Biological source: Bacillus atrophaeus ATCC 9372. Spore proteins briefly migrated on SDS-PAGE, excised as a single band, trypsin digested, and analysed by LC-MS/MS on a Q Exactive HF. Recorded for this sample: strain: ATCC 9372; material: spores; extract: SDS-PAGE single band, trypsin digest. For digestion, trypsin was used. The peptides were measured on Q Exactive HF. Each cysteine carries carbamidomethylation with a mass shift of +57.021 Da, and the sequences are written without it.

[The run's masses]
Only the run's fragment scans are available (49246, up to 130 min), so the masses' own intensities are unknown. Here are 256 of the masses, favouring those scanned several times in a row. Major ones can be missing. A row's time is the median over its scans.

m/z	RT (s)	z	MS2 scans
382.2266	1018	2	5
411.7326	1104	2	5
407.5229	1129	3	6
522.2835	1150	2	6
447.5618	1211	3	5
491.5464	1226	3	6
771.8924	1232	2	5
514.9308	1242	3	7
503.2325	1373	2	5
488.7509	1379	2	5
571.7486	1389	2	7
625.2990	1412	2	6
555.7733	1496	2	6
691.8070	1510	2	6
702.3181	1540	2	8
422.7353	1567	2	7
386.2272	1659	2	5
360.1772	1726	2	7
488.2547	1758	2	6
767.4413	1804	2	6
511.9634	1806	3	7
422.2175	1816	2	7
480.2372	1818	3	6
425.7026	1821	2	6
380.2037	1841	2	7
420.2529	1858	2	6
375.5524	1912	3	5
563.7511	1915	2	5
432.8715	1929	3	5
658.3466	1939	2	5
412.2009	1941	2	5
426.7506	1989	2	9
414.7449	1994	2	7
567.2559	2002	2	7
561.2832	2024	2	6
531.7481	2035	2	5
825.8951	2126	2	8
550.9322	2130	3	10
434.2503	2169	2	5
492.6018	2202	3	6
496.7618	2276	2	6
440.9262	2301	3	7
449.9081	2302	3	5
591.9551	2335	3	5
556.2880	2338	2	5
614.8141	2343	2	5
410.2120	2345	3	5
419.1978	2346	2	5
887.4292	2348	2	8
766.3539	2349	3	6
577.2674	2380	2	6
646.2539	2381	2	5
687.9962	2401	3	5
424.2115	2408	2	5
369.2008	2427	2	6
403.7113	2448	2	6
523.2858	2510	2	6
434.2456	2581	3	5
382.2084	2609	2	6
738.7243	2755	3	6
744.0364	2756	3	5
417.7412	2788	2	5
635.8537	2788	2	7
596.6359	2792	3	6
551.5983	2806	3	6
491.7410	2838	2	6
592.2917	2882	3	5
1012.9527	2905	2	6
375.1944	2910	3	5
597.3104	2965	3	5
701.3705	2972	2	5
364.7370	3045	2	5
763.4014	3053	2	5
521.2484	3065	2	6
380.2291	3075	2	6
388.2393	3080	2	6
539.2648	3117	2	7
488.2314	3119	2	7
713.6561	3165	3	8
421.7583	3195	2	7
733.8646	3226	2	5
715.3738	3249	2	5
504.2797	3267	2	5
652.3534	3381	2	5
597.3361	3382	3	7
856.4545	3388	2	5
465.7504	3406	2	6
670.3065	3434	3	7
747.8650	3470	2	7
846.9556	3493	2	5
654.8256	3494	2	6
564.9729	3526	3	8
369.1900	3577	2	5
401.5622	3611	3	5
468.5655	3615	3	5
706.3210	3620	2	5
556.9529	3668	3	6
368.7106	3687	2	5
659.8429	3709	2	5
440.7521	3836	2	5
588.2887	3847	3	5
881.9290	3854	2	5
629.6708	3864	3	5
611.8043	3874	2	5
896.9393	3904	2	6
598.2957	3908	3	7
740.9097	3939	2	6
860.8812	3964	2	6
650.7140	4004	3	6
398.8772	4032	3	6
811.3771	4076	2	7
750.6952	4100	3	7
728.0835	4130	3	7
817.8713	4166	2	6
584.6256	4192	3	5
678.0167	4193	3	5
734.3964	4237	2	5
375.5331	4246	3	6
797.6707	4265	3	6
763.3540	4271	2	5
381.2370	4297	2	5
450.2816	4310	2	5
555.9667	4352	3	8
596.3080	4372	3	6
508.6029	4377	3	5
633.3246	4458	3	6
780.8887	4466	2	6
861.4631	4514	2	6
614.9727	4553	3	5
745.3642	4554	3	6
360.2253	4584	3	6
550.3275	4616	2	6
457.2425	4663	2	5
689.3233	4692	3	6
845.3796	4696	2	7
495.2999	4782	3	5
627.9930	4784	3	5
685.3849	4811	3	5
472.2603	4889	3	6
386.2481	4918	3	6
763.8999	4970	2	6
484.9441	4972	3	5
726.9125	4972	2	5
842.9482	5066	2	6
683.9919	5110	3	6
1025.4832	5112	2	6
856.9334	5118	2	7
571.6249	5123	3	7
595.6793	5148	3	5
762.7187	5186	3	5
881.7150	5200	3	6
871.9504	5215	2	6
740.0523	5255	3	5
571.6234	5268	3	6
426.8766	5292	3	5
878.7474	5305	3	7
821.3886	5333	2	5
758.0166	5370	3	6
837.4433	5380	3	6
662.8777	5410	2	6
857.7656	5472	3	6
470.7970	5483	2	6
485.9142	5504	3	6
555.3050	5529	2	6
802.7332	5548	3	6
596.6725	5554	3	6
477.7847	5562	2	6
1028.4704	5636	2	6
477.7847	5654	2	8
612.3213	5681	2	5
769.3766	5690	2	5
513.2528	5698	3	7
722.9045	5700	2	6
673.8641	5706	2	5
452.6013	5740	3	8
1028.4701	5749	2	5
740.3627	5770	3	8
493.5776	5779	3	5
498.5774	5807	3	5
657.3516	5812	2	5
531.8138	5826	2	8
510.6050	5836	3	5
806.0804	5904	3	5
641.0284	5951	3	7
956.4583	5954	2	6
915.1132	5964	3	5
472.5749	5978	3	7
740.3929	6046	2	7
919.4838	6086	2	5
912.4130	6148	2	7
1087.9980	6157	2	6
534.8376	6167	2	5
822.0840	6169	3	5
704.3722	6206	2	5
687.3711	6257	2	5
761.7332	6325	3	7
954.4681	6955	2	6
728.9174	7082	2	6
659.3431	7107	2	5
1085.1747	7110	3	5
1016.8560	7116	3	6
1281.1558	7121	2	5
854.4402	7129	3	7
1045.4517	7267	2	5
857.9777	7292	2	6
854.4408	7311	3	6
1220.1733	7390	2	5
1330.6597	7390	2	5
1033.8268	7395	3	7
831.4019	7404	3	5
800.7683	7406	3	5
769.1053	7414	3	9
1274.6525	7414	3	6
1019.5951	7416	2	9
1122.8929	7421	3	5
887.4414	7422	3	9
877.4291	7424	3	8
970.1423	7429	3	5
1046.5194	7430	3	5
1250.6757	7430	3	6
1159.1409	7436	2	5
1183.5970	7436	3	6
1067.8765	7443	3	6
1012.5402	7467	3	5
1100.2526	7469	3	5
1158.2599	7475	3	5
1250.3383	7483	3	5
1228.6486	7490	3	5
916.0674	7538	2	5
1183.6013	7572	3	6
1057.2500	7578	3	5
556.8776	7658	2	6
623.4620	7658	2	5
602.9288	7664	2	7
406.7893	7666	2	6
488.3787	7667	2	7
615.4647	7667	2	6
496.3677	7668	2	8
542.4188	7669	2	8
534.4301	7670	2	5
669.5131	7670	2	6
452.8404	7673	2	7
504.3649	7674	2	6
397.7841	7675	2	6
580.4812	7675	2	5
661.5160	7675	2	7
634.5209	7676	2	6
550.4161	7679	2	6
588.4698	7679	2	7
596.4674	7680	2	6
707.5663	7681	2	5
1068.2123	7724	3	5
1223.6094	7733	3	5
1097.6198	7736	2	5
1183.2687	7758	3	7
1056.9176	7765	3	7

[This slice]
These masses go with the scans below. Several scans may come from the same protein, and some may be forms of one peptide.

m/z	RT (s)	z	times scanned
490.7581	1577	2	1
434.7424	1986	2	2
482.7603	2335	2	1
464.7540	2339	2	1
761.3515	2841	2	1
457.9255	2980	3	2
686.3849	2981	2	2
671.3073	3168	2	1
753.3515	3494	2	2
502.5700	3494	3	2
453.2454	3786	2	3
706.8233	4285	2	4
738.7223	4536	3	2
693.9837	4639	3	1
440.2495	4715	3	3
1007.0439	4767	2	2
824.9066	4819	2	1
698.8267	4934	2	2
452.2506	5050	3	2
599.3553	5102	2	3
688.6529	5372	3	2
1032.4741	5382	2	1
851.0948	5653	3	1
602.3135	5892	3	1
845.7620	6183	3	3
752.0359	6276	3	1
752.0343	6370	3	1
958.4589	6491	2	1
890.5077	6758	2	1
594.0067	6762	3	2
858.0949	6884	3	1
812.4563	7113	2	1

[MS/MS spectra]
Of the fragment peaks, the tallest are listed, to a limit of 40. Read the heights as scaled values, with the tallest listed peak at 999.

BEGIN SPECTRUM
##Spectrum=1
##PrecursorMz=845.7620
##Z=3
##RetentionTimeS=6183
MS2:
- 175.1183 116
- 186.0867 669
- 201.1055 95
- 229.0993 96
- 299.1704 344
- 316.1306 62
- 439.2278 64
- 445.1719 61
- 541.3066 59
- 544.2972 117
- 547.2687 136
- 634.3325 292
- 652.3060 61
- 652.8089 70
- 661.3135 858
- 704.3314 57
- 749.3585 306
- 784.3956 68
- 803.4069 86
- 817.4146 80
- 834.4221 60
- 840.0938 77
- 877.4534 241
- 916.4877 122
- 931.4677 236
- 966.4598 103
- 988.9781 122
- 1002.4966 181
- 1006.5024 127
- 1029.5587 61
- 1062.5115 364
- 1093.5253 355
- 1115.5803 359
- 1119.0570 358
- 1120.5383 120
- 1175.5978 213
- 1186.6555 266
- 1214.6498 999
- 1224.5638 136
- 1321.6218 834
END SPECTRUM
Best candidate: GQILFDGRDLVPMSEKDMQSIR (secure, 99%)
Source protein: Oligopeptide ABC transporter ATP-binding protein (BATR1942_03365, A0ABM5LUV5)
Matched peaks:
175.1183 → y1
634.3325 → y5
749.3585 → y6
877.4534 → y7
439.2278 → y7²⁺
1006.5024 → y8
1093.5253 → y9
547.2687 → y9²⁺
1224.5638 → y10
1321.6218 → y11
661.3135 → y11²⁺
931.4677 → y16²⁺
988.9781 → y17²⁺
1062.5115 → y18²⁺
1119.0570 → y19²⁺
1175.5978 → y20²⁺
186.0867 → b2
299.1704 → b3
1002.4966 → b9
1115.5803 → b10
1214.6498 → b11
652.3060 → y11-H2O²⁺
541.3066 → b5-H2O
1186.6555 → a11
201.1055 → internal PM-CO
229.0993 → internal PM
316.1306 → internal PMS
445.1719 → internal PMSE
652.8089 → y11-H2O²⁺ isotope

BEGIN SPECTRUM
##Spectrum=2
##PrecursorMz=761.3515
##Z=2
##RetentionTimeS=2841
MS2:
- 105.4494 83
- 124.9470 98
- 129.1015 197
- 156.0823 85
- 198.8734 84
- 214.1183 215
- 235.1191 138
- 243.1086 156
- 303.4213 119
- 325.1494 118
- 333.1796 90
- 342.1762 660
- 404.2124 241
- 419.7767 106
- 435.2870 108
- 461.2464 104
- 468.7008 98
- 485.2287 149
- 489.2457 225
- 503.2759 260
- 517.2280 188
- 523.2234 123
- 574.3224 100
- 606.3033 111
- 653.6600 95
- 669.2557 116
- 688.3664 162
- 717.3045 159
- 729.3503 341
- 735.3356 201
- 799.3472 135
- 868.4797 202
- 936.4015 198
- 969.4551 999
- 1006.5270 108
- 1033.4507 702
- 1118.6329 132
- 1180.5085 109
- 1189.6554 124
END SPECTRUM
Best candidate: VNQFPHEFSGGM(ox)R (secure, 99%)
Source protein: Oligopeptide ABC transporter ATP-binding protein (BATR1942_03365, A0ABM5LUV5)
Matched peaks:
523.2234 → y5
799.3472 → y7
936.4015 → y8
468.7008 → y8²⁺
1033.4507 → y9
517.2280 → y9²⁺
1180.5085 → y10
214.1183 → b2
342.1762 → b3
489.2457 → b4
735.3356 → y7-CH4SO
969.4551 → y9-CH4SO
485.2287 → y9-CH4SO²⁺
325.1494 → b3-NH3
461.2464 → a4
729.3503 → parent-CH4SO²⁺

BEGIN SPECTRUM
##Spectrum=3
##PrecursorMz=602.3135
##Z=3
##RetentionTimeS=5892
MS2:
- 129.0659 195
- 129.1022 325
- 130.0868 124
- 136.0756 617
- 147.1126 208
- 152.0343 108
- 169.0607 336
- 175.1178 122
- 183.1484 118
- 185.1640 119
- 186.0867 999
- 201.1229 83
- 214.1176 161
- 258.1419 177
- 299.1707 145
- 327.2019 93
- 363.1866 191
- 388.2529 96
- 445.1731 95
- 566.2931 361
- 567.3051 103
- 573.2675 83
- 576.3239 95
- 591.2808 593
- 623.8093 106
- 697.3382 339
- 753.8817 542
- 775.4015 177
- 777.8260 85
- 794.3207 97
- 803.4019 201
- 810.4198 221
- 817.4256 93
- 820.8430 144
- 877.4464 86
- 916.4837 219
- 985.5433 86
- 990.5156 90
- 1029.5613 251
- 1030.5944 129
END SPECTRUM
Compared with scan 1, this peptide measures about 730.35 Da lighter. The peaks in common include that scan's b2 and b3. Shifted by that mass, divided by the ion's charge: scan 1's y7 to 147.1126 (y1 here), y9 to 363.1866 (y3 here), y11 to 591.2808 (y5 here), y16²⁺ to 566.2931 (y10²⁺ here), y17²⁺ to 623.8093 (y11²⁺ here).
Best candidate: GQILFDGRDLVPMSEK (secure, 99%)
Source protein: Oligopeptide ABC transporter ATP-binding protein (BATR1942_03365, A0ABM5LUV5)
Matched peaks:
147.1126 → y1
363.1866 → y3
591.2808 → y5
566.2931 → y10²⁺
623.8093 → y11²⁺
697.3382 → y12²⁺
753.8817 → y13²⁺
810.4198 → y14²⁺
186.0867 → b2
299.1707 → b3
129.1022 → y1-H2O
130.0868 → y1-NH3
258.1419 → y2-H2O
573.2675 → y5-H2O
169.0607 → b2-NH3
445.1731 → internal PMSE

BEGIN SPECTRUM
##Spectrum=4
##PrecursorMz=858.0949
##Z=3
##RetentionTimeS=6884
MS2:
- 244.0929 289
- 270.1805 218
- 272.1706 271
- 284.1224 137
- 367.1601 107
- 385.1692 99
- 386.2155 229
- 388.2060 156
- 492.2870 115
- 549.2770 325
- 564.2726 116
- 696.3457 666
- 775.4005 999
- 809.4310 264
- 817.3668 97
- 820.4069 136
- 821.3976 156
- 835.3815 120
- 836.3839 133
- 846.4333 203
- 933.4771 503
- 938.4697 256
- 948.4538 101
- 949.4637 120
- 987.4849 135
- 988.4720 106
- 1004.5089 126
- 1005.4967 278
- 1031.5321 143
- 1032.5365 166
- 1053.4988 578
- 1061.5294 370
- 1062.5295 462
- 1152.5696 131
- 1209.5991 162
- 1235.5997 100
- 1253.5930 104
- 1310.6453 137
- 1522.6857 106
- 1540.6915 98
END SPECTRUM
Best candidate: VAVMYAGQIVETGTVDEIFYNPR (secure, 99%)
Source protein: Oligopeptide ABC transporter ATP-binding protein (BATR1942_03365, A0ABM5LUV5)
Matched peaks:
272.1706 → y2
386.2155 → y3
549.2770 → y4
696.3457 → y5
809.4310 → y6
938.4697 → y7
1053.4988 → y8
1152.5696 → y9
1310.6453 → y11
270.1805 → b3
820.4069 → b8
933.4771 → b9
1032.5365 → b10
1235.5997 → y10-H2O

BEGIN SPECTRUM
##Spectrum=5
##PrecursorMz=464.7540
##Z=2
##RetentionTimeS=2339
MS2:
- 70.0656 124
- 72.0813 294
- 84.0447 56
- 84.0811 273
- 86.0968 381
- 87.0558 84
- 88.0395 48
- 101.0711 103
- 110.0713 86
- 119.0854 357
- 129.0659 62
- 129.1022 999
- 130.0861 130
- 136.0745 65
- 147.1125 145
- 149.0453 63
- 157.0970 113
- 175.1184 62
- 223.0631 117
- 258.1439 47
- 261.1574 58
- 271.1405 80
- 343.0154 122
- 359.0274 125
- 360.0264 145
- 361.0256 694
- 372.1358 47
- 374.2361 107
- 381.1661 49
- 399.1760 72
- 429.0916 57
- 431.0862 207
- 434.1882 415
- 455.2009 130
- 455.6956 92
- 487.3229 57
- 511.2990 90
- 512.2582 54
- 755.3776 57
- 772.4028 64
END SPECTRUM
Best candidate: GVNFHLNK (secure, 99%)
Source protein: Oligopeptide ABC transporter ATP-binding protein (BATR1942_03365, A0ABM5LUV5)
Matched peaks:
147.1125 → y1
261.1574 → y2
374.2361 → y3
511.2990 → y4
772.4028 → y6
157.0970 → b2
271.1405 → b3
130.0861 → y1-NH3
755.3776 → y6-NH3
129.1022 → a2
399.1760 → internal NFH
512.2582 → internal NFHL
72.0813 → V immonium
84.0811 → K-NH3 immonium
86.0968 → L/I immonium
87.0558 → N immonium
110.0713 → H immonium

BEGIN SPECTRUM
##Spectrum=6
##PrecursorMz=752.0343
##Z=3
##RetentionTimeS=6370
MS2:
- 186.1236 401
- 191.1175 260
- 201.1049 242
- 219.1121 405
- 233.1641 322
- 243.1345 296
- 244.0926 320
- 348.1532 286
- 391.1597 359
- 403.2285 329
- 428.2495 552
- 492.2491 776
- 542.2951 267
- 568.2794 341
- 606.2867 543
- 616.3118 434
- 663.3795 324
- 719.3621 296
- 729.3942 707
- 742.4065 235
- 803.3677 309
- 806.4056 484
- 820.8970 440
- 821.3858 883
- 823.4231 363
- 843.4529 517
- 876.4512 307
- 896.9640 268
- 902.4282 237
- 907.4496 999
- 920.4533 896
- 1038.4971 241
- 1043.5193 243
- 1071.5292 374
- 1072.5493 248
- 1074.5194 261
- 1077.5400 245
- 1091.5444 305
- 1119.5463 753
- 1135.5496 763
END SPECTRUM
Best candidate: GKEIGMIFQDPMTSLNPTM(ox)K (secure, 99%)
Source protein: Oligopeptide ABC transporter ATP-binding protein (BATR1942_03365, A0ABM5LUV5)
Matched peaks:
492.2491 → y4
606.2867 → y5
719.3621 → y6
806.4056 → y7
907.4496 → y8
1038.4971 → y9
1135.5496 → y10
568.2794 → y10²⁺
186.1236 → b2
428.2495 → b4
616.3118 → b6
729.3942 → b7
876.4512 → b8
1119.5463 → b10
542.2951 → y5-CH4SO
742.4065 → y7-CH4SO
843.4529 → y8-CH4SO
243.1345 → internal EI
244.0926 → internal QD
391.1597 → internal FQD

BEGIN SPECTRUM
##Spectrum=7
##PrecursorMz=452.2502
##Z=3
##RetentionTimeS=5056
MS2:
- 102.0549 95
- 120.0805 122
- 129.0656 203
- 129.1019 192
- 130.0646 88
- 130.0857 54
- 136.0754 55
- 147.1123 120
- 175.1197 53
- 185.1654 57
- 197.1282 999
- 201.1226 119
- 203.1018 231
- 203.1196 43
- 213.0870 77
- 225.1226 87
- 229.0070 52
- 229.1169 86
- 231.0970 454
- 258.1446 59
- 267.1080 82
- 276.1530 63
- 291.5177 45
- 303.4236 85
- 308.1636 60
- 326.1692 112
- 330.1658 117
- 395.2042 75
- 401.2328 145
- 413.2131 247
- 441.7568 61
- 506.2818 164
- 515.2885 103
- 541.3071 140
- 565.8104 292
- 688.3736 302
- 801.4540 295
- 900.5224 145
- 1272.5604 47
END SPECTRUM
Best candidate: (pyro)-QITEVLFKHEK (secure, 99%)
Source protein: Oligopeptide ABC transporter ATP-binding protein (BATR1942_03365, A0ABM5LUV5)
Matched peaks:
147.1123 → y1
276.1530 → y2
413.2131 → y3
541.3071 → y4
688.3736 → y5
801.4540 → y6
401.2328 → y6²⁺
900.5224 → y7
515.2885 → y8²⁺
565.8104 → y9²⁺
225.1226 → b2
326.1692 → b3
129.1019 → y1-H2O
130.0857 → y1-NH3
258.1446 → y2-H2O
395.2042 → y3-H2O
441.7568 → y7-H2O²⁺
506.2818 → y8-H2O²⁺
197.1282 → a2
201.1226 → internal EV-CO
203.1018 → internal TE-CO
213.0870 → internal TE-H2O
229.1169 → internal EV
231.0970 → internal TE
267.1080 → internal HE
330.1658 → internal TEV
102.0549 → E immonium
120.0805 → F immonium

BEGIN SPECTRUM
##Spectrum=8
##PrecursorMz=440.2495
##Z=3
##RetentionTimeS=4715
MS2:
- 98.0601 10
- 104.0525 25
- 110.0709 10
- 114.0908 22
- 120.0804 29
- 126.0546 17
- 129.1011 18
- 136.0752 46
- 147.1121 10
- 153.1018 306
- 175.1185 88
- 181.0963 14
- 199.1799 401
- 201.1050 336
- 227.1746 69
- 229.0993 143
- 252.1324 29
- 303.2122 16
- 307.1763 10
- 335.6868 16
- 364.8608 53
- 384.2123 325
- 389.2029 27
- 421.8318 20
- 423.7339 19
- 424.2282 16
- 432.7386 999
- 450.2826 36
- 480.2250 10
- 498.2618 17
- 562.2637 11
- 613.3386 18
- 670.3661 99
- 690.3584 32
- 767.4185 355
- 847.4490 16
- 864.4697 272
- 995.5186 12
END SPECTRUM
Best candidate: LIPMPPGYFKR (secure, 99%)
Source protein: Oligopeptide ABC transporter ATP-binding protein (BATR1942_03365, A0ABM5LUV5)
Matched peaks:
175.1185 → y1
303.2122 → y2
450.2826 → y3
613.3386 → y4
307.1763 → y4²⁺
670.3661 → y5
335.6868 → y5²⁺
767.4185 → y6
384.2123 → y6²⁺
864.4697 → y7
432.7386 → y7²⁺
995.5186 → y8
498.2618 → y8²⁺
364.8608 → y9³⁺
227.1746 → b2
847.4490 → y7-NH3
424.2282 → y7-NH3²⁺
199.1799 → a2
201.1050 → internal PM-CO
229.0993 → internal PM
252.1324 → internal PPG
480.2250 → internal PMPPG
562.2637 → internal PPGYF
690.3584 → internal PPGYFK
104.0525 → M immonium
120.0804 → F immonium
136.0752 → Y immonium

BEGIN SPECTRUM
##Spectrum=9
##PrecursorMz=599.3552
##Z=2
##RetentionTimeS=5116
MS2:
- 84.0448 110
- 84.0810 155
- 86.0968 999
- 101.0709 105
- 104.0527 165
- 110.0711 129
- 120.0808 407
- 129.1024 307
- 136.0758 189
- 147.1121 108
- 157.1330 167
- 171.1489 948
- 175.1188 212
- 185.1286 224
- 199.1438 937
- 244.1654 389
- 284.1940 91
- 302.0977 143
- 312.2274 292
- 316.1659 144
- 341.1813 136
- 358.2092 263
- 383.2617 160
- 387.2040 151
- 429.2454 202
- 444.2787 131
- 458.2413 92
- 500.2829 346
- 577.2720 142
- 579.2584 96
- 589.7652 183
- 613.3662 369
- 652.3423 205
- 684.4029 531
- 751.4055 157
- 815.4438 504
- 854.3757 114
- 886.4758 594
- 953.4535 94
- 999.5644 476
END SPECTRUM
Best candidate: VVIAMALAANPK (secure, 99%)
Source protein: Oligopeptide ABC transporter ATP-binding protein (BATR1942_03365, A0ABM5LUV5)
Matched peaks:
147.1121 → y1
244.1654 → y2
358.2092 → y3
429.2454 → y4
500.2829 → y5
613.3662 → y6
684.4029 → y7
815.4438 → y8
886.4758 → y9
999.5644 → y10
199.1438 → b2
312.2274 → b3
383.2617 → b4
129.1024 → y1-H2O
341.1813 → y3-NH3
171.1489 → a2
157.1330 → internal IA-CO
185.1286 → internal IA
284.1940 → internal VIA
316.1659 → internal IAM
387.2040 → internal IAMA
84.0810 → K-NH3 immonium
86.0968 → L/I immonium
104.0527 → M immonium

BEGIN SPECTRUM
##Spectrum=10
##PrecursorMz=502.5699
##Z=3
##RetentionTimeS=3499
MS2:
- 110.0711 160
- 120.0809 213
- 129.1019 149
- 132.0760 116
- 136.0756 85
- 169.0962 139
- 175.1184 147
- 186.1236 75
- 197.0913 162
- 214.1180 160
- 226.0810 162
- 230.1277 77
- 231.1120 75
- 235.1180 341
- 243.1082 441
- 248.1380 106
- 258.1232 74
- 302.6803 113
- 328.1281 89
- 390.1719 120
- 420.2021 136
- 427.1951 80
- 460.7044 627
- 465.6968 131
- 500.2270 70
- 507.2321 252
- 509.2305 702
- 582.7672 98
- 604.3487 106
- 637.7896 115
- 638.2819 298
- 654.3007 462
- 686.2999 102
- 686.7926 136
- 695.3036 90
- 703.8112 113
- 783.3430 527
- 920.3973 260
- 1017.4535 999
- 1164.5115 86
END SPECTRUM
Relative to scan 2, this peptide measures about 16.00 Da lighter. The peaks in common include scan 2's b2. Moved by the same mass, divided by the ion's charge: that scan's y5 to 507.2321, y7 to 783.3430, y8 to 920.3973, y8²⁺ to 460.7044, y9 to 1017.4535.
Best candidate: VNQFPHEFSGGMR (secure, 99%)
Source protein: Oligopeptide ABC transporter ATP-binding protein (BATR1942_03365, A0ABM5LUV5)
Matched peaks:
175.1184 → y1
420.2021 → y4
507.2321 → y5
654.3007 → y6
783.3430 → y7
920.3973 → y8
460.7044 → y8²⁺
1017.4535 → y9
509.2305 → y9²⁺
1164.5115 → y10
582.7672 → y10²⁺
703.8112 → y12²⁺
214.1180 → b2
500.2270 → y9-H2O²⁺
637.7896 → y11-H2O²⁺
638.2819 → y11-NH3²⁺
695.3036 → y12-NH3²⁺
197.0913 → b2-NH3
186.1236 → a2
235.1180 → internal PH
243.1082 → internal NQ
110.0711 → H immonium
120.0809 → F immonium

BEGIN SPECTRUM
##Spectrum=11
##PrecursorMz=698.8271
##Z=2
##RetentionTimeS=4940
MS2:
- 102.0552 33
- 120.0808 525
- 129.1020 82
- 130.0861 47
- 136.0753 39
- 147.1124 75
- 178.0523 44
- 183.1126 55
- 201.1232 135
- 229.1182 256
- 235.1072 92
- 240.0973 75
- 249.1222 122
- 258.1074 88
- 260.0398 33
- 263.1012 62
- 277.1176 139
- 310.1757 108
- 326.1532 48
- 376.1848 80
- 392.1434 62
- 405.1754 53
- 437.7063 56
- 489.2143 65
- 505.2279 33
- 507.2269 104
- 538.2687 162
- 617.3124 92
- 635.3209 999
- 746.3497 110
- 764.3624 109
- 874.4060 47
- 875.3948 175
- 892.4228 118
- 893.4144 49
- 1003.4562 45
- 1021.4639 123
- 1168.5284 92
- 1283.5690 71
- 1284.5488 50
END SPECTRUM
Best candidate: IDFEQEPPMYK (secure, 99%)
Source protein: Oligopeptide ABC transporter ATP-binding protein (BATR1942_03365, A0ABM5LUV5)
Matched peaks:
147.1124 → y1
310.1757 → y2
538.2687 → y4
635.3209 → y5
764.3624 → y6
892.4228 → y7
1021.4639 → y8
1168.5284 → y9
1283.5690 → y10
229.1182 → b2
376.1848 → b3
505.2279 → b4
129.1020 → y1-H2O
130.0861 → y1-NH3
746.3497 → y6-H2O
874.4060 → y7-H2O
875.3948 → y7-NH3
437.7063 → y7-H2O²⁺
1003.4562 → y8-H2O
201.1232 → a2
235.1072 → internal DF-CO
240.0973 → internal EQ-H2O
249.1222 → internal FE-CO
258.1074 → internal EQ
263.1012 → internal DF
277.1176 → internal FE
326.1532 → internal PPM
392.1434 → internal DFE
405.1754 → internal FEQ
489.2143 → internal PPMY
102.0552 → E immonium
120.0808 → F immonium
136.0753 → Y immonium

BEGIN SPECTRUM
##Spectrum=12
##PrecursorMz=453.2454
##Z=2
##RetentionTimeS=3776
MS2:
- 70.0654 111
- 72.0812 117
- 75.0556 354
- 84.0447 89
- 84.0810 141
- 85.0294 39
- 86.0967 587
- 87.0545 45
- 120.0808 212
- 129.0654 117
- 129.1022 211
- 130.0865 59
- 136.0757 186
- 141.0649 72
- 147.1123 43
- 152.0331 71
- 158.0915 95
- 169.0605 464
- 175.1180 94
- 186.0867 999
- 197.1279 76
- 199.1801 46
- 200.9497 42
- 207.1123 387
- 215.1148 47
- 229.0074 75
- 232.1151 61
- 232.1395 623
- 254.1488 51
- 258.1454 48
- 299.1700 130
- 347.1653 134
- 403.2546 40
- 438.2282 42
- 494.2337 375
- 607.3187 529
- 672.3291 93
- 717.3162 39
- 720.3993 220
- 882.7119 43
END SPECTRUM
Compared with scan 1, the neutral mass is about 1629.79 Da lighter. Shared peaks include that scan's b2, b3 and y1.
Best candidate: GQILFDGR (secure, 99%)
Source protein: Oligopeptide ABC transporter ATP-binding protein (BATR1942_03365, A0ABM5LUV5)
Matched peaks:
175.1180 → y1
232.1395 → y2
347.1653 → y3
494.2337 → y4
607.3187 → y5
720.3993 → y6
186.0867 → b2
299.1700 → b3
215.1148 → y2-NH3
169.0605 → b2-NH3
158.0915 → a2
84.0447 → Q-NH3 immonium
86.0967 → L/I immonium
120.0808 → F immonium

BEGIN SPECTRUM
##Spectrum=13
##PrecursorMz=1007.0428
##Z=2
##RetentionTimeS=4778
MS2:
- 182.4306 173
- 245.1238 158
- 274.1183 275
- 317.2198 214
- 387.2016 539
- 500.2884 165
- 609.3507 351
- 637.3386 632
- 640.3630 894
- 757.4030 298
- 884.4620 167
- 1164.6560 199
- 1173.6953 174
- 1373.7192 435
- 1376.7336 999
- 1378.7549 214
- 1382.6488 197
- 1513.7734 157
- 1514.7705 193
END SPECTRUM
Best candidate: SWLLHPDAPKVEPPEAVK (probable, 90%)
Source protein: Oligopeptide ABC transporter ATP-binding protein (BATR1942_03365, A0ABM5LUV5)
Matched peaks:
317.2198 → y3
640.3630 → y6
1164.6560 → y11
1376.7336 → y13
1513.7734 → y14
757.4030 → y14²⁺
274.1183 → b2
387.2016 → b3
500.2884 → b4
637.3386 → b5
1373.7192 → b12
884.4620 → b16²⁺
609.3507 → a5
1514.7705 → y14 isotope

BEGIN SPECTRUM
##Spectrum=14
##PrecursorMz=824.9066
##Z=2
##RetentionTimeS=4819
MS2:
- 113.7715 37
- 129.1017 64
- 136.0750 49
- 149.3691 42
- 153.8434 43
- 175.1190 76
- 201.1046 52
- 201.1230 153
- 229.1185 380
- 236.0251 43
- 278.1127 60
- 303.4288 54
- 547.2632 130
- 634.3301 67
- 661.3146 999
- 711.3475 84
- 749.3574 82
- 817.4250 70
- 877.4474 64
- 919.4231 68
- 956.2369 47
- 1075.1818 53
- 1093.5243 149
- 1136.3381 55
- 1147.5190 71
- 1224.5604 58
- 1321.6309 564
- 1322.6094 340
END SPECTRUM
Compared with scan 1, the neutral mass is about 886.47 Da lighter. Recurring here: scan 1's y5, y6, y7, y9, y9²⁺, y10, y11 and y11²⁺. Moved by the same mass: scan 1's b10 to 229.1185 (b2 here).
Best candidate: DLVPMSEKDMQSIR (secure, 99%)
Source protein: Oligopeptide ABC transporter ATP-binding protein (BATR1942_03365, A0ABM5LUV5)
Matched peaks:
175.1190 → y1
634.3301 → y5
749.3574 → y6
877.4474 → y7
1093.5243 → y9
547.2632 → y9²⁺
1224.5604 → y10
1321.6309 → y11
661.3146 → y11²⁺
229.1185 → b2
201.1230 → a2

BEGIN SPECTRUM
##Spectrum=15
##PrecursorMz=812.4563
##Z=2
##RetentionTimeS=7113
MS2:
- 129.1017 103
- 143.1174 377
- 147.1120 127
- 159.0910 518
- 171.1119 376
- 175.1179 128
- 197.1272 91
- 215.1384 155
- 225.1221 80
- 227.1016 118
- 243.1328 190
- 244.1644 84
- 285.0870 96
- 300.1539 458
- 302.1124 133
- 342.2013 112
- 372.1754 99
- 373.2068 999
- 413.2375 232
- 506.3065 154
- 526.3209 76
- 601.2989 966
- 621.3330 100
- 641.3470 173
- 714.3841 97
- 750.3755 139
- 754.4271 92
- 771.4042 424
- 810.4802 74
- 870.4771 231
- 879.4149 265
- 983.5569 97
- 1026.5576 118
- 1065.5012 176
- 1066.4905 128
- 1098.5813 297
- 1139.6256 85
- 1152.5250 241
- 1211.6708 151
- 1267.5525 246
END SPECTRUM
Best candidate: AVELLDLVGIPMPEK (secure, 99%)
Source protein: Oligopeptide ABC transporter ATP-binding protein (BATR1942_03365, A0ABM5LUV5)
Matched peaks:
147.1120 → y1
373.2068 → y3
601.2989 → y5
714.3841 → y6
771.4042 → y7
870.4771 → y8
983.5569 → y9
1098.5813 → y10
1211.6708 → y11
171.1119 → b2
300.1539 → b3
413.2375 → b4
526.3209 → b5
641.3470 → b6
754.4271 → b7
129.1017 → y1-H2O
143.1174 → a2
215.1384 → internal EL-CO
225.1221 → internal EL-H2O
227.1016 → internal PE
243.1328 → internal EL
342.2013 → internal VEL
Likely co-fragmented peptide: GLWDSWEEDAFIR (2+, m/z 812.38): y1 175.1179, y4 506.3065, y5 621.3330, y6 750.3755, y7 879.4149, y8 1065.5012, y9 1152.5250, y10 1267.5525

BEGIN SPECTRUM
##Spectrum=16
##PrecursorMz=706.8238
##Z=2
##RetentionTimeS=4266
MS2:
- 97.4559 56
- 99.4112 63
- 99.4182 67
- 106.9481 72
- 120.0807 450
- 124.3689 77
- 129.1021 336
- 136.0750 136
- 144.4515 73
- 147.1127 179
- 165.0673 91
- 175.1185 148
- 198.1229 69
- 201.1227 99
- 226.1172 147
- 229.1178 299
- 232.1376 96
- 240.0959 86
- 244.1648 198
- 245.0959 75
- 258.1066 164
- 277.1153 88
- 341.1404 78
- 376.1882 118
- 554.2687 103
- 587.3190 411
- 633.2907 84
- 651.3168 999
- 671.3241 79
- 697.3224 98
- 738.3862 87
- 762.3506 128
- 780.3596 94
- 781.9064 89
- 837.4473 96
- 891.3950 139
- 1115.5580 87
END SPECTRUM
Relative to scan 11, the neutral mass is about 15.99 Da heavier. Shared peaks include that scan's b2, b3 and y1. Shifted by that mass: scan 11's y4 to 554.2687, y5 to 651.3168, y6 to 780.3596.
Best candidate: IDFEQEPPM(ox)YK (secure, 99%)
Source protein: Oligopeptide ABC transporter ATP-binding protein (BATR1942_03365, A0ABM5LUV5)
Matched peaks:
147.1127 → y1
554.2687 → y4
651.3168 → y5
780.3596 → y6
229.1178 → b2
376.1882 → b3
633.2907 → b5
129.1021 → y1-H2O
587.3190 → y5-CH4SO
762.3506 → y6-H2O
891.3950 → y7-NH3
201.1227 → a2
240.0959 → internal EQ-H2O
245.0959 → internal PM(ox)
258.1066 → internal EQ
120.0807 → F immonium
136.0750 → Y immonium

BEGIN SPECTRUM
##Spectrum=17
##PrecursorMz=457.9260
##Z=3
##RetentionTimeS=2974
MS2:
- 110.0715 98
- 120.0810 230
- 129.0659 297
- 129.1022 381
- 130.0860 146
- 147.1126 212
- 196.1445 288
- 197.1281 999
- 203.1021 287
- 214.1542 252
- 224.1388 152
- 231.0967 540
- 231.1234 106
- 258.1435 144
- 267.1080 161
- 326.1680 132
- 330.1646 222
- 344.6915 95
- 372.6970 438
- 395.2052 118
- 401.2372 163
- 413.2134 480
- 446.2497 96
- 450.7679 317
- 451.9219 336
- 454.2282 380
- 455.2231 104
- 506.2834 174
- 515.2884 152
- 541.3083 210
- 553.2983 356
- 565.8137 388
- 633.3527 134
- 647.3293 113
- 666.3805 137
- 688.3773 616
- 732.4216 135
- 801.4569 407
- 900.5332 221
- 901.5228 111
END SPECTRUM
Relative to scan 7, the neutral mass is about 17.03 Da heavier. Recurring here: that scan's y3, y4, y5, y6, y6²⁺, y7, y8²⁺ and y9²⁺.
Best candidate: QITEVLFKHEK (secure, 99%)
Source protein: Oligopeptide ABC transporter ATP-binding protein (BATR1942_03365, A0ABM5LUV5)
Matched peaks:
147.1126 → y1
413.2134 → y3
541.3083 → y4
688.3773 → y5
344.6915 → y5²⁺
801.4569 → y6
401.2372 → y6²⁺
900.5332 → y7
450.7679 → y7²⁺
515.2884 → y8²⁺
565.8137 → y9²⁺
129.1022 → y1-H2O
130.0860 → y1-NH3
258.1435 → y2-H2O
395.2052 → y3-H2O
506.2834 → y8-H2O²⁺
224.1388 → b2-H2O
326.1680 → b3-NH3
454.2282 → b4-H2O
553.2983 → b5-H2O
666.3805 → b6-H2O
214.1542 → a2
451.9219 → parent-H2O³⁺
203.1021 → internal TE-CO
231.0967 → internal TE
267.1080 → internal HE
330.1646 → internal TEV
110.0715 → H immonium
120.0810 → F immonium

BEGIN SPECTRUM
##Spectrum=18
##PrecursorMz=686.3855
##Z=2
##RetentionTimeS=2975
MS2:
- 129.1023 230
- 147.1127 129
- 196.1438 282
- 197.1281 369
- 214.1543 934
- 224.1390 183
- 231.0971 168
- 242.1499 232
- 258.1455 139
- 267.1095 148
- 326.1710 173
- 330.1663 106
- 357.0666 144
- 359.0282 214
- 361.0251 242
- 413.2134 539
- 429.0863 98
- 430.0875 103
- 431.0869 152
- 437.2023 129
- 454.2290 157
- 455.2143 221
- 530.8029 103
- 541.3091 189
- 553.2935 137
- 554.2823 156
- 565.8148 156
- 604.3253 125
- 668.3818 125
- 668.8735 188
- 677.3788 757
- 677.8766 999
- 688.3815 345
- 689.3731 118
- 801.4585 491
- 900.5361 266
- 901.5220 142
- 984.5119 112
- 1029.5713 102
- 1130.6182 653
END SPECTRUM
Same neutral mass as scan 17, in a different charge state and at about the same time. The peaks in common include scan 17's y1, y3, y4, y5, y6, y7 and y9²⁺.
Best candidate: QITEVLFKHEK (secure, 99%)
Source protein: Oligopeptide ABC transporter ATP-binding protein (BATR1942_03365, A0ABM5LUV5)
Matched peaks:
147.1127 → y1
413.2134 → y3
541.3091 → y4
688.3815 → y5
801.4585 → y6
900.5361 → y7
1029.5713 → y8
1130.6182 → y9
565.8148 → y9²⁺
242.1499 → b2
129.1023 → y1-H2O
258.1455 → y2-H2O
224.1390 → b2-H2O
326.1710 → b3-NH3
454.2290 → b4-H2O
455.2143 → b4-NH3
553.2935 → b5-H2O
554.2823 → b5-NH3
604.3253 → b10-H2O²⁺
214.1543 → a2
677.3788 → parent-H2O²⁺
677.8766 → parent-NH3²⁺
231.0971 → internal TE
267.1095 → internal HE
330.1663 → internal TEV

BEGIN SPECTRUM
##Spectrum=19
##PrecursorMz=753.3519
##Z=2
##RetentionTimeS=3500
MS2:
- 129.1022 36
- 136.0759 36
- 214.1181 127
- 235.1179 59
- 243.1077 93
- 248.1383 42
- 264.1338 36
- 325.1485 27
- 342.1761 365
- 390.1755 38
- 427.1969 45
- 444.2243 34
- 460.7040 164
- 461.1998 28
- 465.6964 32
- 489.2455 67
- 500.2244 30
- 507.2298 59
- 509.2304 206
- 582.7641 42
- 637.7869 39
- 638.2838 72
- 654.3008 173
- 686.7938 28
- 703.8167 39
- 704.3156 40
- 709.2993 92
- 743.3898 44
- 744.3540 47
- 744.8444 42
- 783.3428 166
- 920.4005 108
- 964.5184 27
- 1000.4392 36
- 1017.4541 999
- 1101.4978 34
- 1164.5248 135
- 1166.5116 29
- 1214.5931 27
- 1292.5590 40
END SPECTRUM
The same neutral mass as scan 10, at another charge and at about the same time. Recurring here: that scan's y7, y8, y8²⁺, y9, y9²⁺, y10, y10²⁺ and y12²⁺.
Best candidate: VNQFPHEFSGGMR (secure, 99%)
Source protein: Oligopeptide ABC transporter ATP-binding protein (BATR1942_03365, A0ABM5LUV5)
Matched peaks:
507.2298 → y5
654.3008 → y6
783.3428 → y7
920.4005 → y8
460.7040 → y8²⁺
1017.4541 → y9
509.2304 → y9²⁺
1164.5248 → y10
582.7641 → y10²⁺
703.8167 → y12²⁺
214.1181 → b2
342.1761 → b3
489.2455 → b4
500.2244 → y9-H2O²⁺
637.7869 → y11-H2O²⁺
638.2838 → y11-NH3²⁺
325.1485 → b3-NH3
235.1179 → internal PH
243.1077 → internal NQ
390.1755 → internal NQF
704.3156 → y12²⁺ isotope

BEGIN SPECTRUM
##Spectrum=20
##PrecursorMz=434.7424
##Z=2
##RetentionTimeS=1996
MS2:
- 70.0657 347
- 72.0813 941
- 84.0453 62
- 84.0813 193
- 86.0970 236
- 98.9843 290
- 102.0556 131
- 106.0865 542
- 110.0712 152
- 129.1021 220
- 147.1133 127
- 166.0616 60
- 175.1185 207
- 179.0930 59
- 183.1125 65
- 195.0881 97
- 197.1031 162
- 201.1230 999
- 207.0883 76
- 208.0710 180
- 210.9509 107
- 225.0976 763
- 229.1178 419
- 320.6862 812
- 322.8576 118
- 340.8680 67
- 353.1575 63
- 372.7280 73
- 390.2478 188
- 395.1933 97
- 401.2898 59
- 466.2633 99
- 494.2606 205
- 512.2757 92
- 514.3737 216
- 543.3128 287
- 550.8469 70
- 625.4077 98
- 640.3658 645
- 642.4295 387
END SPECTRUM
Best candidate: VEPPEAVK (probable, 90%)
Source protein: Oligopeptide ABC transporter ATP-binding protein (BATR1942_03365, A0ABM5LUV5)
Matched peaks:
147.1133 → y1
543.3128 → y5
640.3658 → y6
320.6862 → y6²⁺
229.1178 → b2
129.1021 → y1-H2O
201.1230 → a2
395.1933 → internal PPEA
494.2606 → internal PPEAV
70.0657 → P immonium
72.0813 → V immonium
84.0453 → E-H2O immonium
84.0813 → K-NH3 immonium
102.0556 → E immonium
Likely co-fragmented peptide: SHQLLLR (2+, m/z 433.76): y1 175.1185, b2 225.0976, b3 353.1575, y3 401.2898, y4 514.3737, y5 642.4295

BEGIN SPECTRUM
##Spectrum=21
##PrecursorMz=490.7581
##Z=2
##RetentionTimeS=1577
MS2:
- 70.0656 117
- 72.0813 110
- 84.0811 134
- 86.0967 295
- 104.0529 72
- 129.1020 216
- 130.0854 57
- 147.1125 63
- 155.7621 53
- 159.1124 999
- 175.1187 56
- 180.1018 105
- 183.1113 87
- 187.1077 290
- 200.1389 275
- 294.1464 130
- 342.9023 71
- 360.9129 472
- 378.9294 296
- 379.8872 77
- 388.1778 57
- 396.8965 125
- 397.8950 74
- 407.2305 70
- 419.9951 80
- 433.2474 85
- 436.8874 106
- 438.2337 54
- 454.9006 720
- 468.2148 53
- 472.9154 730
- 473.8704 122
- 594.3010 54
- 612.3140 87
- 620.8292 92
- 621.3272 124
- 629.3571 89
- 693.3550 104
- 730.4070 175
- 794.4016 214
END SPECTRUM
Best candidate: SVTSQAIM(ox)K (secure, 99%)
Source protein: Oligopeptide ABC transporter ATP-binding protein (BATR1942_03365, A0ABM5LUV5)
Matched peaks:
147.1125 → y1
294.1464 → y2
407.2305 → y3
693.3550 → y6
794.4016 → y7
187.1077 → b2
129.1020 → y1-H2O
130.0854 → y1-NH3
629.3571 → y6-CH4SO
730.4070 → y7-CH4SO
438.2337 → y8-H2O²⁺
159.1124 → a2
388.1778 → internal TSQA
72.0813 → V immonium
84.0811 → K-NH3 immonium
86.0967 → L/I immonium
104.0529 → M immonium

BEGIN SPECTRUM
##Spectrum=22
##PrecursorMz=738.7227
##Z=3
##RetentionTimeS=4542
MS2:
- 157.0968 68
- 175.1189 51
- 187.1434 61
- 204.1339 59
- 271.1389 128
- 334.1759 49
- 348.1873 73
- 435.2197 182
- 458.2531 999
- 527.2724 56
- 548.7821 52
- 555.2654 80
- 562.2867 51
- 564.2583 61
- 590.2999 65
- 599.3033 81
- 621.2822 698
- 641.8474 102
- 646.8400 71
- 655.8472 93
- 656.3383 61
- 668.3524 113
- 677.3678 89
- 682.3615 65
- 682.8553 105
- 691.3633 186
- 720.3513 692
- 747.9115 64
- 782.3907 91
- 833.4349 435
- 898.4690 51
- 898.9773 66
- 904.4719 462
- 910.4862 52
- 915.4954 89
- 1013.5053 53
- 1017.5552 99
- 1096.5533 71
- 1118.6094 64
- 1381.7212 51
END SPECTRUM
Best candidate: GVNFHLNKGETLAIVGESGSGK (secure, 99%)
Source protein: Oligopeptide ABC transporter ATP-binding protein (BATR1942_03365, A0ABM5LUV5)
Matched peaks:
204.1339 → y2
348.1873 → y4
435.2197 → y5
564.2583 → y6
621.2822 → y7
720.3513 → y8
833.4349 → y9
904.4719 → y10
1017.5552 → y11
1118.6094 → y12
898.9773 → y18²⁺
157.0968 → b2
271.1389 → b3
555.2654 → b5
668.3524 → b6
782.3907 → b7
910.4862 → b8
1096.5533 → b10
548.7821 → b10²⁺
599.3033 → b11²⁺
655.8472 → b12²⁺
1381.7212 → b13
691.3633 → b13²⁺
747.9115 → b14²⁺
590.2999 → b11-H2O²⁺
646.8400 → b12-H2O²⁺
682.3615 → b13-H2O²⁺
682.8553 → b13-NH3²⁺
527.2724 → a5

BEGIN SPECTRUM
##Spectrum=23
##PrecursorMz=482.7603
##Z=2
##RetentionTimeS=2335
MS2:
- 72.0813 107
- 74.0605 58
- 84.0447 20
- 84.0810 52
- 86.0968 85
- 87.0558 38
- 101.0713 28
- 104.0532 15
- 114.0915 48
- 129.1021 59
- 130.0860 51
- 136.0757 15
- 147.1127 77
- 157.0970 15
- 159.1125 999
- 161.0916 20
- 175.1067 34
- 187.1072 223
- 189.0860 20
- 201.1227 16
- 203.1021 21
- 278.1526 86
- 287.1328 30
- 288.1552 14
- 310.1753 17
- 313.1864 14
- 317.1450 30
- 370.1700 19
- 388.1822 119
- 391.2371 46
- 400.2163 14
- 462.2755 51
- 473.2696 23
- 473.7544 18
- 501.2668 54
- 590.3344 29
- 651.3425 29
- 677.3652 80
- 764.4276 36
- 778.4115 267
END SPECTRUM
Relative to scan 21, the neutral mass is about 16.00 Da lighter. Recurring here: scan 21's b2 and y1. Moved by the same mass: that scan's y2 to 278.1526, y3 to 391.2371, y6 to 677.3652, y7 to 778.4115.
Best candidate: SVTSQAIMK (secure, 99%)
Source protein: Oligopeptide ABC transporter ATP-binding protein (BATR1942_03365, A0ABM5LUV5)
Matched peaks:
147.1127 → y1
278.1526 → y2
391.2371 → y3
462.2755 → y4
590.3344 → y5
677.3652 → y6
778.4115 → y7
187.1072 → b2
288.1552 → b3
129.1021 → y1-H2O
130.0860 → y1-NH3
159.1125 → a2
473.7544 → parent-H2O²⁺
161.0916 → internal TS-CO
189.0860 → internal TS
201.1227 → internal VT
287.1328 → internal SQA
313.1864 → internal QAI
317.1450 → internal TSQ
388.1822 → internal TSQA
400.2163 → internal SQAI
72.0813 → V immonium
74.0605 → T immonium
84.0447 → Q-NH3 immonium
84.0810 → K-NH3 immonium
86.0968 → L/I immonium
101.0713 → Q immonium
104.0532 → M immonium

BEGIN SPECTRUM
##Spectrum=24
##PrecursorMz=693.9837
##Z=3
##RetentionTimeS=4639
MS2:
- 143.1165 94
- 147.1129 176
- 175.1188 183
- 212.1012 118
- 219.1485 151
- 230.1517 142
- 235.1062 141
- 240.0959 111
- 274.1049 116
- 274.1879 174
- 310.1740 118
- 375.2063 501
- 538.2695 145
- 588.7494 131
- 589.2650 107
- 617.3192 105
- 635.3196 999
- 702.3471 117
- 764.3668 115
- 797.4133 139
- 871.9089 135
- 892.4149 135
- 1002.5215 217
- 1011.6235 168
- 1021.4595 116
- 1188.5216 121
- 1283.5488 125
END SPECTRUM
Against scan 11, the neutral mass is about 683.29 Da heavier. Recurring here: that scan's y1, y2, y4, y5, y6, y7, y8 and y10. Moved by the same mass: that scan's b4 to 1188.5216 (b10 here).
Best candidate: SSYAM(ox)KIDFEQEPPMYK (secure, 99%)
Source protein: Oligopeptide ABC transporter ATP-binding protein (BATR1942_03365, A0ABM5LUV5)
Matched peaks:
147.1129 → y1
310.1740 → y2
538.2695 → y4
635.3196 → y5
764.3668 → y6
892.4149 → y7
1021.4595 → y8
1283.5488 → y10
871.9089 → y14²⁺
1188.5216 → b10
235.1062 → internal YA

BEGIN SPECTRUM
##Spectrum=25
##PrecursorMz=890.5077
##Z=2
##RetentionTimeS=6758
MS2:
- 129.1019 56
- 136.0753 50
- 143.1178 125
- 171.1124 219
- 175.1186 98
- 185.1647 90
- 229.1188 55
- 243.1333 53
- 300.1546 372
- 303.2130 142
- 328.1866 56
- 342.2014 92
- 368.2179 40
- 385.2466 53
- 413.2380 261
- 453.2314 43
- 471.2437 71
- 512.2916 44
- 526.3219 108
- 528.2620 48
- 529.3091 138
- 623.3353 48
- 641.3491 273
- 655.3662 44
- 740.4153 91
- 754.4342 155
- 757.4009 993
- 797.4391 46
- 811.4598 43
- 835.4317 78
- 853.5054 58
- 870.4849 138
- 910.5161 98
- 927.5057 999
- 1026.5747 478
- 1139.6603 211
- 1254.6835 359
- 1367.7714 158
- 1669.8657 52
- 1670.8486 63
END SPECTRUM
Against scan 15, this peptide measures about 156.10 Da heavier. Shared peaks include that scan's b2, b3, b4, b5, b6 and b7. Shifted by that mass: scan 15's y1 to 303.2130 (y2 here), y3 to 529.3091 (y4 here), y5 to 757.4009 (y6 here), y6 to 870.4849 (y7 here), y7 to 927.5057 (y8 here).
Best candidate: AVELLDLVGIPMPEKR (secure, 99%)
Source protein: Oligopeptide ABC transporter ATP-binding protein (BATR1942_03365, A0ABM5LUV5)
Matched peaks:
175.1186 → y1
303.2130 → y2
529.3091 → y4
757.4009 → y6
870.4849 → y7
927.5057 → y8
1026.5747 → y9
1139.6603 → y10
1254.6835 → y11
1367.7714 → y12
171.1124 → b2
300.1546 → b3
413.2380 → b4
526.3219 → b5
641.3491 → b6
754.4342 → b7
853.5054 → b8
910.5161 → b9
623.3353 → b6-H2O
143.1178 → a2
385.2466 → a4
229.1188 → internal VE
243.1333 → internal EL
328.1866 → internal DLV
342.2014 → internal VEL
471.2437 → internal ELLD

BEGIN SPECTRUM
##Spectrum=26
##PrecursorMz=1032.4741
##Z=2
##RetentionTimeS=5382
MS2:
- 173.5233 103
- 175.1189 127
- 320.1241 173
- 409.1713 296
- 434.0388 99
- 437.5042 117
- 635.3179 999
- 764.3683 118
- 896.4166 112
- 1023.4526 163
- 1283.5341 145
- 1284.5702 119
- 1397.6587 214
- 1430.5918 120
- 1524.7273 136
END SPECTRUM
Compared with scan 11, the neutral mass is about 667.29 Da heavier. Recurring here: scan 11's y5 and y6. Shifted by that mass: scan 11's b2 to 896.4166 (b8 here).
Best candidate: SSYAMKIDFEQEPPMYK (probable, 90%)
Source protein: Oligopeptide ABC transporter ATP-binding protein (BATR1942_03365, A0ABM5LUV5)
Matched peaks:
635.3179 → y5
764.3683 → y6
1524.7273 → y12
409.1713 → b4
896.4166 → b8
320.1241 → b3-H2O
1023.4526 → parent-H2O²⁺

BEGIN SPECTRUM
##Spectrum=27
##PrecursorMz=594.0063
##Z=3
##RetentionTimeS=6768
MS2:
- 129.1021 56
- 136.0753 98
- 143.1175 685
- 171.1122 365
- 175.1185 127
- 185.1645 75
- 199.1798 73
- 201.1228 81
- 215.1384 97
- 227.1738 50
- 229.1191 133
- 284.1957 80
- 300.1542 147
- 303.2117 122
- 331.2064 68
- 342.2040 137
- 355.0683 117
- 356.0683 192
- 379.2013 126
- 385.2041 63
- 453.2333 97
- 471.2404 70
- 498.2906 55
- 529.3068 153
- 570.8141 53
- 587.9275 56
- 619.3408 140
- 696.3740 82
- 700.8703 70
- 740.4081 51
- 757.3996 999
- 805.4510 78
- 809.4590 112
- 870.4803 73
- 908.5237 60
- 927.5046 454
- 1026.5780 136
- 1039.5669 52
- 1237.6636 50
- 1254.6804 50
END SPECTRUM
Same neutral mass as scan 25, in a different charge state and at about the same time. Shared peaks include scan 25's y1, y2, y4, y6, y7, y8, y9 and y11.
Best candidate: AVELLDLVGIPMPEKR (secure, 99%)
Source protein: Oligopeptide ABC transporter ATP-binding protein (BATR1942_03365, A0ABM5LUV5)
Matched peaks:
175.1185 → y1
303.2117 → y2
529.3068 → y4
757.3996 → y6
379.2013 → y6²⁺
870.4803 → y7
927.5046 → y8
1026.5780 → y9
1254.6804 → y11
805.4510 → y14²⁺
171.1122 → b2
300.1542 → b3
1237.6636 → y11-NH3
143.1175 → a2
199.1798 → internal LL-CO
201.1228 → internal VE-CO
227.1738 → internal LL
229.1191 → internal VE
342.2040 → internal VEL
385.2041 → internal DLVG
471.2404 → internal ELLD
Likely co-fragmented peptide: GLLVYPTMVLHLDVGR (3+, m/z 595.00): b3 284.1957, y3 331.2064, y6 696.3740, y7 809.4590, y8 908.5237, y9 1039.5669

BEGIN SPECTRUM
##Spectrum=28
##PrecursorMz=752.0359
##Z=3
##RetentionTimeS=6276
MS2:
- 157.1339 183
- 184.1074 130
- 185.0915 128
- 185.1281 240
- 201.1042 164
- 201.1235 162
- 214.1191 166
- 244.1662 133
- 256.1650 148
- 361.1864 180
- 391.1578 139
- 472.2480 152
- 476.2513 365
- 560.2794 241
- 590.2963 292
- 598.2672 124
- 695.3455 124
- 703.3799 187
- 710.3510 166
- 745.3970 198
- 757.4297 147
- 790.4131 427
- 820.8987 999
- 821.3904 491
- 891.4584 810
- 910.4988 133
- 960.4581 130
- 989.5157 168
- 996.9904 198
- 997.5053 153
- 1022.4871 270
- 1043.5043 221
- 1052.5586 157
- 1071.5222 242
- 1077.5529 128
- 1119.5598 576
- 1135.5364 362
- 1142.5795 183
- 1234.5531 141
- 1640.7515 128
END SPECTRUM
Best candidate: GKEIGM(ox)IFQDPMTSLNPTMK (probable, 90%)
Source protein: Oligopeptide ABC transporter ATP-binding protein (BATR1942_03365, A0ABM5LUV5)
Matched peaks:
476.2513 → y4
590.2963 → y5
703.3799 → y6
790.4131 → y7
891.4584 → y8
1022.4871 → y9
1119.5598 → y10
560.2794 → y10²⁺
745.3970 → b7
1135.5364 → b10
361.1864 → y3-H2O
201.1235 → internal SL
391.1578 → internal FQD

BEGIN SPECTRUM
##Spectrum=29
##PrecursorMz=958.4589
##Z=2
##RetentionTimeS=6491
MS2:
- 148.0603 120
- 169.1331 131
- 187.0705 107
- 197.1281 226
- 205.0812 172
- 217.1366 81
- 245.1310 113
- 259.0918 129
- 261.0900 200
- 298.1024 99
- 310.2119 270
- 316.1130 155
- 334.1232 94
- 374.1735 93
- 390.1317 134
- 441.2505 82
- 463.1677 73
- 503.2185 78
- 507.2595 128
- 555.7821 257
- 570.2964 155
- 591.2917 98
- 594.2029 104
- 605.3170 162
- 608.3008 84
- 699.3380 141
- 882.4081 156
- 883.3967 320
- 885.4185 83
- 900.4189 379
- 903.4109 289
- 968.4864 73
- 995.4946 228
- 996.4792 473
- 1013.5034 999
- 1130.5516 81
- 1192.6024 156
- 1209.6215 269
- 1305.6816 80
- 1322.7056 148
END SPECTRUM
Best candidate: QLQHTYEIPVLMEEGE (secure, 99%)
Source protein: Oligopeptide ABC transporter ATP-binding protein (BATR1942_03365, A0ABM5LUV5)
Matched peaks:
148.0603 → y1
205.0812 → y2
334.1232 → y3
463.1677 → y4
594.2029 → y5
903.4109 → y8
900.4189 → b7
1013.5034 → b8
555.7821 → b9²⁺
1209.6215 → b10
605.3170 → b10²⁺
1322.7056 → b11
187.0705 → y2-H2O
316.1130 → y3-H2O
591.2917 → b5-NH3
882.4081 → b7-H2O
883.3967 → b7-NH3
995.4946 → b8-H2O
996.4792 → b8-NH3
1192.6024 → b10-NH3
1305.6816 → b11-NH3
169.1331 → internal PV-CO
197.1281 → internal PV
217.1366 → internal LM-CO
245.1310 → internal LM
259.0918 → internal EE
261.0900 → internal ME
310.2119 → internal IPV
374.1735 → internal LME
390.1317 → internal MEE
441.2505 → internal PVLM
503.2185 → internal LMEE
570.2964 → internal PVLME
699.3380 → internal PVLMEE

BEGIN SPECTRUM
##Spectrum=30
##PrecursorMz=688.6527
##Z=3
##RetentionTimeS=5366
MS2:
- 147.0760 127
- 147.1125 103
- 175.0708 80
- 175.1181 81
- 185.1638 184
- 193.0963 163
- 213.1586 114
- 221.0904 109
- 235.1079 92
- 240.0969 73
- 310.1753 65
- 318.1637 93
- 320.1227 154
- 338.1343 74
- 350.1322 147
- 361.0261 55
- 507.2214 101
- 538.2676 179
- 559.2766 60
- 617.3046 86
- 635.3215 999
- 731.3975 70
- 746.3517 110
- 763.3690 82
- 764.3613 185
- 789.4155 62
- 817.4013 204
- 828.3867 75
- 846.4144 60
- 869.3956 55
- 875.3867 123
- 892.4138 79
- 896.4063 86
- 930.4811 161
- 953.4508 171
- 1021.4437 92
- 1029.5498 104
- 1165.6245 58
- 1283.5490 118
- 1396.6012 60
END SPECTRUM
The same neutral mass as scan 26, in a different charge state and at about the same time. Recurring here: that scan's b8, y5 and y6.
Best candidate: SSYAMKIDFEQEPPMYK (secure, 99%)
Source protein: Oligopeptide ABC transporter ATP-binding protein (BATR1942_03365, A0ABM5LUV5)
Matched peaks:
147.1125 → y1
310.1753 → y2
538.2676 → y4
635.3215 → y5
318.1637 → y5²⁺
764.3613 → y6
892.4138 → y7
1283.5490 → y10
828.3867 → y13²⁺
175.0708 → b2
338.1343 → b3
896.4063 → b8
746.3517 → y6-H2O
875.3867 → y7-NH3
320.1227 → b3-H2O
763.3690 → b7-H2O
147.0760 → a2
235.1079 → internal YA

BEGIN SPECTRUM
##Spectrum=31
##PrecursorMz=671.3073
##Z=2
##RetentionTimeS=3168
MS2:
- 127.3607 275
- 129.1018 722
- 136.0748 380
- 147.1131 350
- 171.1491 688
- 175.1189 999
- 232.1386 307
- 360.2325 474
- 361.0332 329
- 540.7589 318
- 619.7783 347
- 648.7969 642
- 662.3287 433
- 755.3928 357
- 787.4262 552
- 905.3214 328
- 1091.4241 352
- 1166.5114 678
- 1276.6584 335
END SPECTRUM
Best candidate: unassigned

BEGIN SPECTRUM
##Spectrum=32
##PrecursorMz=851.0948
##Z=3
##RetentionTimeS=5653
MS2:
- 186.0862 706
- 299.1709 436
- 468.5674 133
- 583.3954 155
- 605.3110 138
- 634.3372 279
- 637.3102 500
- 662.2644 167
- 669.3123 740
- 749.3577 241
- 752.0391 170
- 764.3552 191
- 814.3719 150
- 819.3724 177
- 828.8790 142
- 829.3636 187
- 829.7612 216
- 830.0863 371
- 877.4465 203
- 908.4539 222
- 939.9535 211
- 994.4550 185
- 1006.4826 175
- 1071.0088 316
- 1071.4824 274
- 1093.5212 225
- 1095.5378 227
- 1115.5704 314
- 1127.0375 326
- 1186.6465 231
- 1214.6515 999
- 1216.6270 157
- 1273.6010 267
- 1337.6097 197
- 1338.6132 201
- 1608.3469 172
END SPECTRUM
Against scan 1, the neutral mass is about 16.00 Da heavier. Shared peaks include that scan's b3, b10, b11, y5, y6, y7, y8 and y9. Shifted by that mass, divided by the ion's charge: scan 1's y11 to 1337.6097, y11²⁺ to 669.3123, y19²⁺ to 1127.0375.
Best candidate: GQILFDGRDLVPM(ox)SEKDMQSIR (probable, 90%)
Source protein: Oligopeptide ABC transporter ATP-binding protein (BATR1942_03365, A0ABM5LUV5)
Matched peaks:
634.3372 → y5
749.3577 → y6
877.4465 → y7
1006.4826 → y8
1093.5212 → y9
1337.6097 → y11
669.3123 → y11²⁺
1127.0375 → y19²⁺
186.0862 → b2
299.1709 → b3
1115.5704 → b10
1214.6515 → b11
637.3102 → y11-CH4SO²⁺
1186.6465 → a11
1338.6132 → y11 isotope

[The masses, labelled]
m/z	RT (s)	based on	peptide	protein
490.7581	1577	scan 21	SVTSQAIM(ox)K	Oligopeptide ABC transporter ATP-binding protein (A0ABM5LUV5)
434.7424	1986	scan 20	VEPPEAVK	Oligopeptide ABC transporter ATP-binding protein (A0ABM5LUV5)
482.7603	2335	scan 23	SVTSQAIMK	Oligopeptide ABC transporter ATP-binding protein (A0ABM5LUV5)
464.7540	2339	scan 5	GVNFHLNK	Oligopeptide ABC transporter ATP-binding protein (A0ABM5LUV5)
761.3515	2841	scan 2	VNQFPHEFSGGM(ox)R	Oligopeptide ABC transporter ATP-binding protein (A0ABM5LUV5)
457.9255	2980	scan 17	QITEVLFKHEK	Oligopeptide ABC transporter ATP-binding protein (A0ABM5LUV5)
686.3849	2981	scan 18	QITEVLFKHEK	Oligopeptide ABC transporter ATP-binding protein (A0ABM5LUV5)
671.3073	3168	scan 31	unknown	-
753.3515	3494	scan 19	VNQFPHEFSGGMR	Oligopeptide ABC transporter ATP-binding protein (A0ABM5LUV5)
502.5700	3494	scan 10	VNQFPHEFSGGMR	Oligopeptide ABC transporter ATP-binding protein (A0ABM5LUV5)
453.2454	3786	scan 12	GQILFDGR	Oligopeptide ABC transporter ATP-binding protein (A0ABM5LUV5)
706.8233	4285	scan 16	IDFEQEPPM(ox)YK	Oligopeptide ABC transporter ATP-binding protein (A0ABM5LUV5)
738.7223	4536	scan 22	GVNFHLNKGETLAIVGESGSGK	Oligopeptide ABC transporter ATP-binding protein (A0ABM5LUV5)
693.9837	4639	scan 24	SSYAM(ox)KIDFEQEPPMYK	Oligopeptide ABC transporter ATP-binding protein (A0ABM5LUV5)
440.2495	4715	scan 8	LIPMPPGYFKR	Oligopeptide ABC transporter ATP-binding protein (A0ABM5LUV5)
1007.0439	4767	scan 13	SWLLHPDAPKVEPPEAVK	Oligopeptide ABC transporter ATP-binding protein (A0ABM5LUV5)
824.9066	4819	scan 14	DLVPMSEKDMQSIR	Oligopeptide ABC transporter ATP-binding protein (A0ABM5LUV5)
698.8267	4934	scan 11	IDFEQEPPMYK	Oligopeptide ABC transporter ATP-binding protein (A0ABM5LUV5)
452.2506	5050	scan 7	(pyro)-QITEVLFKHEK	Oligopeptide ABC transporter ATP-binding protein (A0ABM5LUV5)
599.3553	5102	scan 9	VVIAMALAANPK	Oligopeptide ABC transporter ATP-binding protein (A0ABM5LUV5)
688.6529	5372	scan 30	SSYAMKIDFEQEPPMYK	Oligopeptide ABC transporter ATP-binding protein (A0ABM5LUV5)
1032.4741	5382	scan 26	SSYAMKIDFEQEPPMYK	Oligopeptide ABC transporter ATP-binding protein (A0ABM5LUV5)
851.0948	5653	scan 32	GQILFDGRDLVPM(ox)SEKDMQSIR	Oligopeptide ABC transporter ATP-binding protein (A0ABM5LUV5)
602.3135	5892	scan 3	GQILFDGRDLVPMSEK	Oligopeptide ABC transporter ATP-binding protein (A0ABM5LUV5)
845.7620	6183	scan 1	GQILFDGRDLVPMSEKDMQSIR	Oligopeptide ABC transporter ATP-binding protein (A0ABM5LUV5)
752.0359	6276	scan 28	GKEIGM(ox)IFQDPMTSLNPTMK	Oligopeptide ABC transporter ATP-binding protein (A0ABM5LUV5)
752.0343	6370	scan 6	GKEIGMIFQDPMTSLNPTM(ox)K	Oligopeptide ABC transporter ATP-binding protein (A0ABM5LUV5)
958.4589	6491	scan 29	QLQHTYEIPVLMEEGE	Oligopeptide ABC transporter ATP-binding protein (A0ABM5LUV5)
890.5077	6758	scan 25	AVELLDLVGIPMPEKR	Oligopeptide ABC transporter ATP-binding protein (A0ABM5LUV5)
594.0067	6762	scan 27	AVELLDLVGIPMPEKR	Oligopeptide ABC transporter ATP-binding protein (A0ABM5LUV5)
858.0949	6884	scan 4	VAVMYAGQIVETGTVDEIFYNPR	Oligopeptide ABC transporter ATP-binding protein (A0ABM5LUV5)
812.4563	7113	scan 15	AVELLDLVGIPMPEK	Oligopeptide ABC transporter ATP-binding protein (A0ABM5LUV5)

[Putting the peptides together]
- Scans 1, 2, 3, 4, 5, 6, 7, 8, 9, 10, 11, 12, 13, 14, 15, 16, 17, 18, 19, 20, 21, 22, 23, 24, 25, 26, 27, 28, 29, 30 and 32: 20 peptides of Oligopeptide ABC transporter ATP-binding protein (BATR1942_03365, A0ABM5LUV5). These scans cover residues 26-109, 113-123, 133-161, 164-175, 226-248, 293-309, 318-335 and 340-355 of its 355 residues.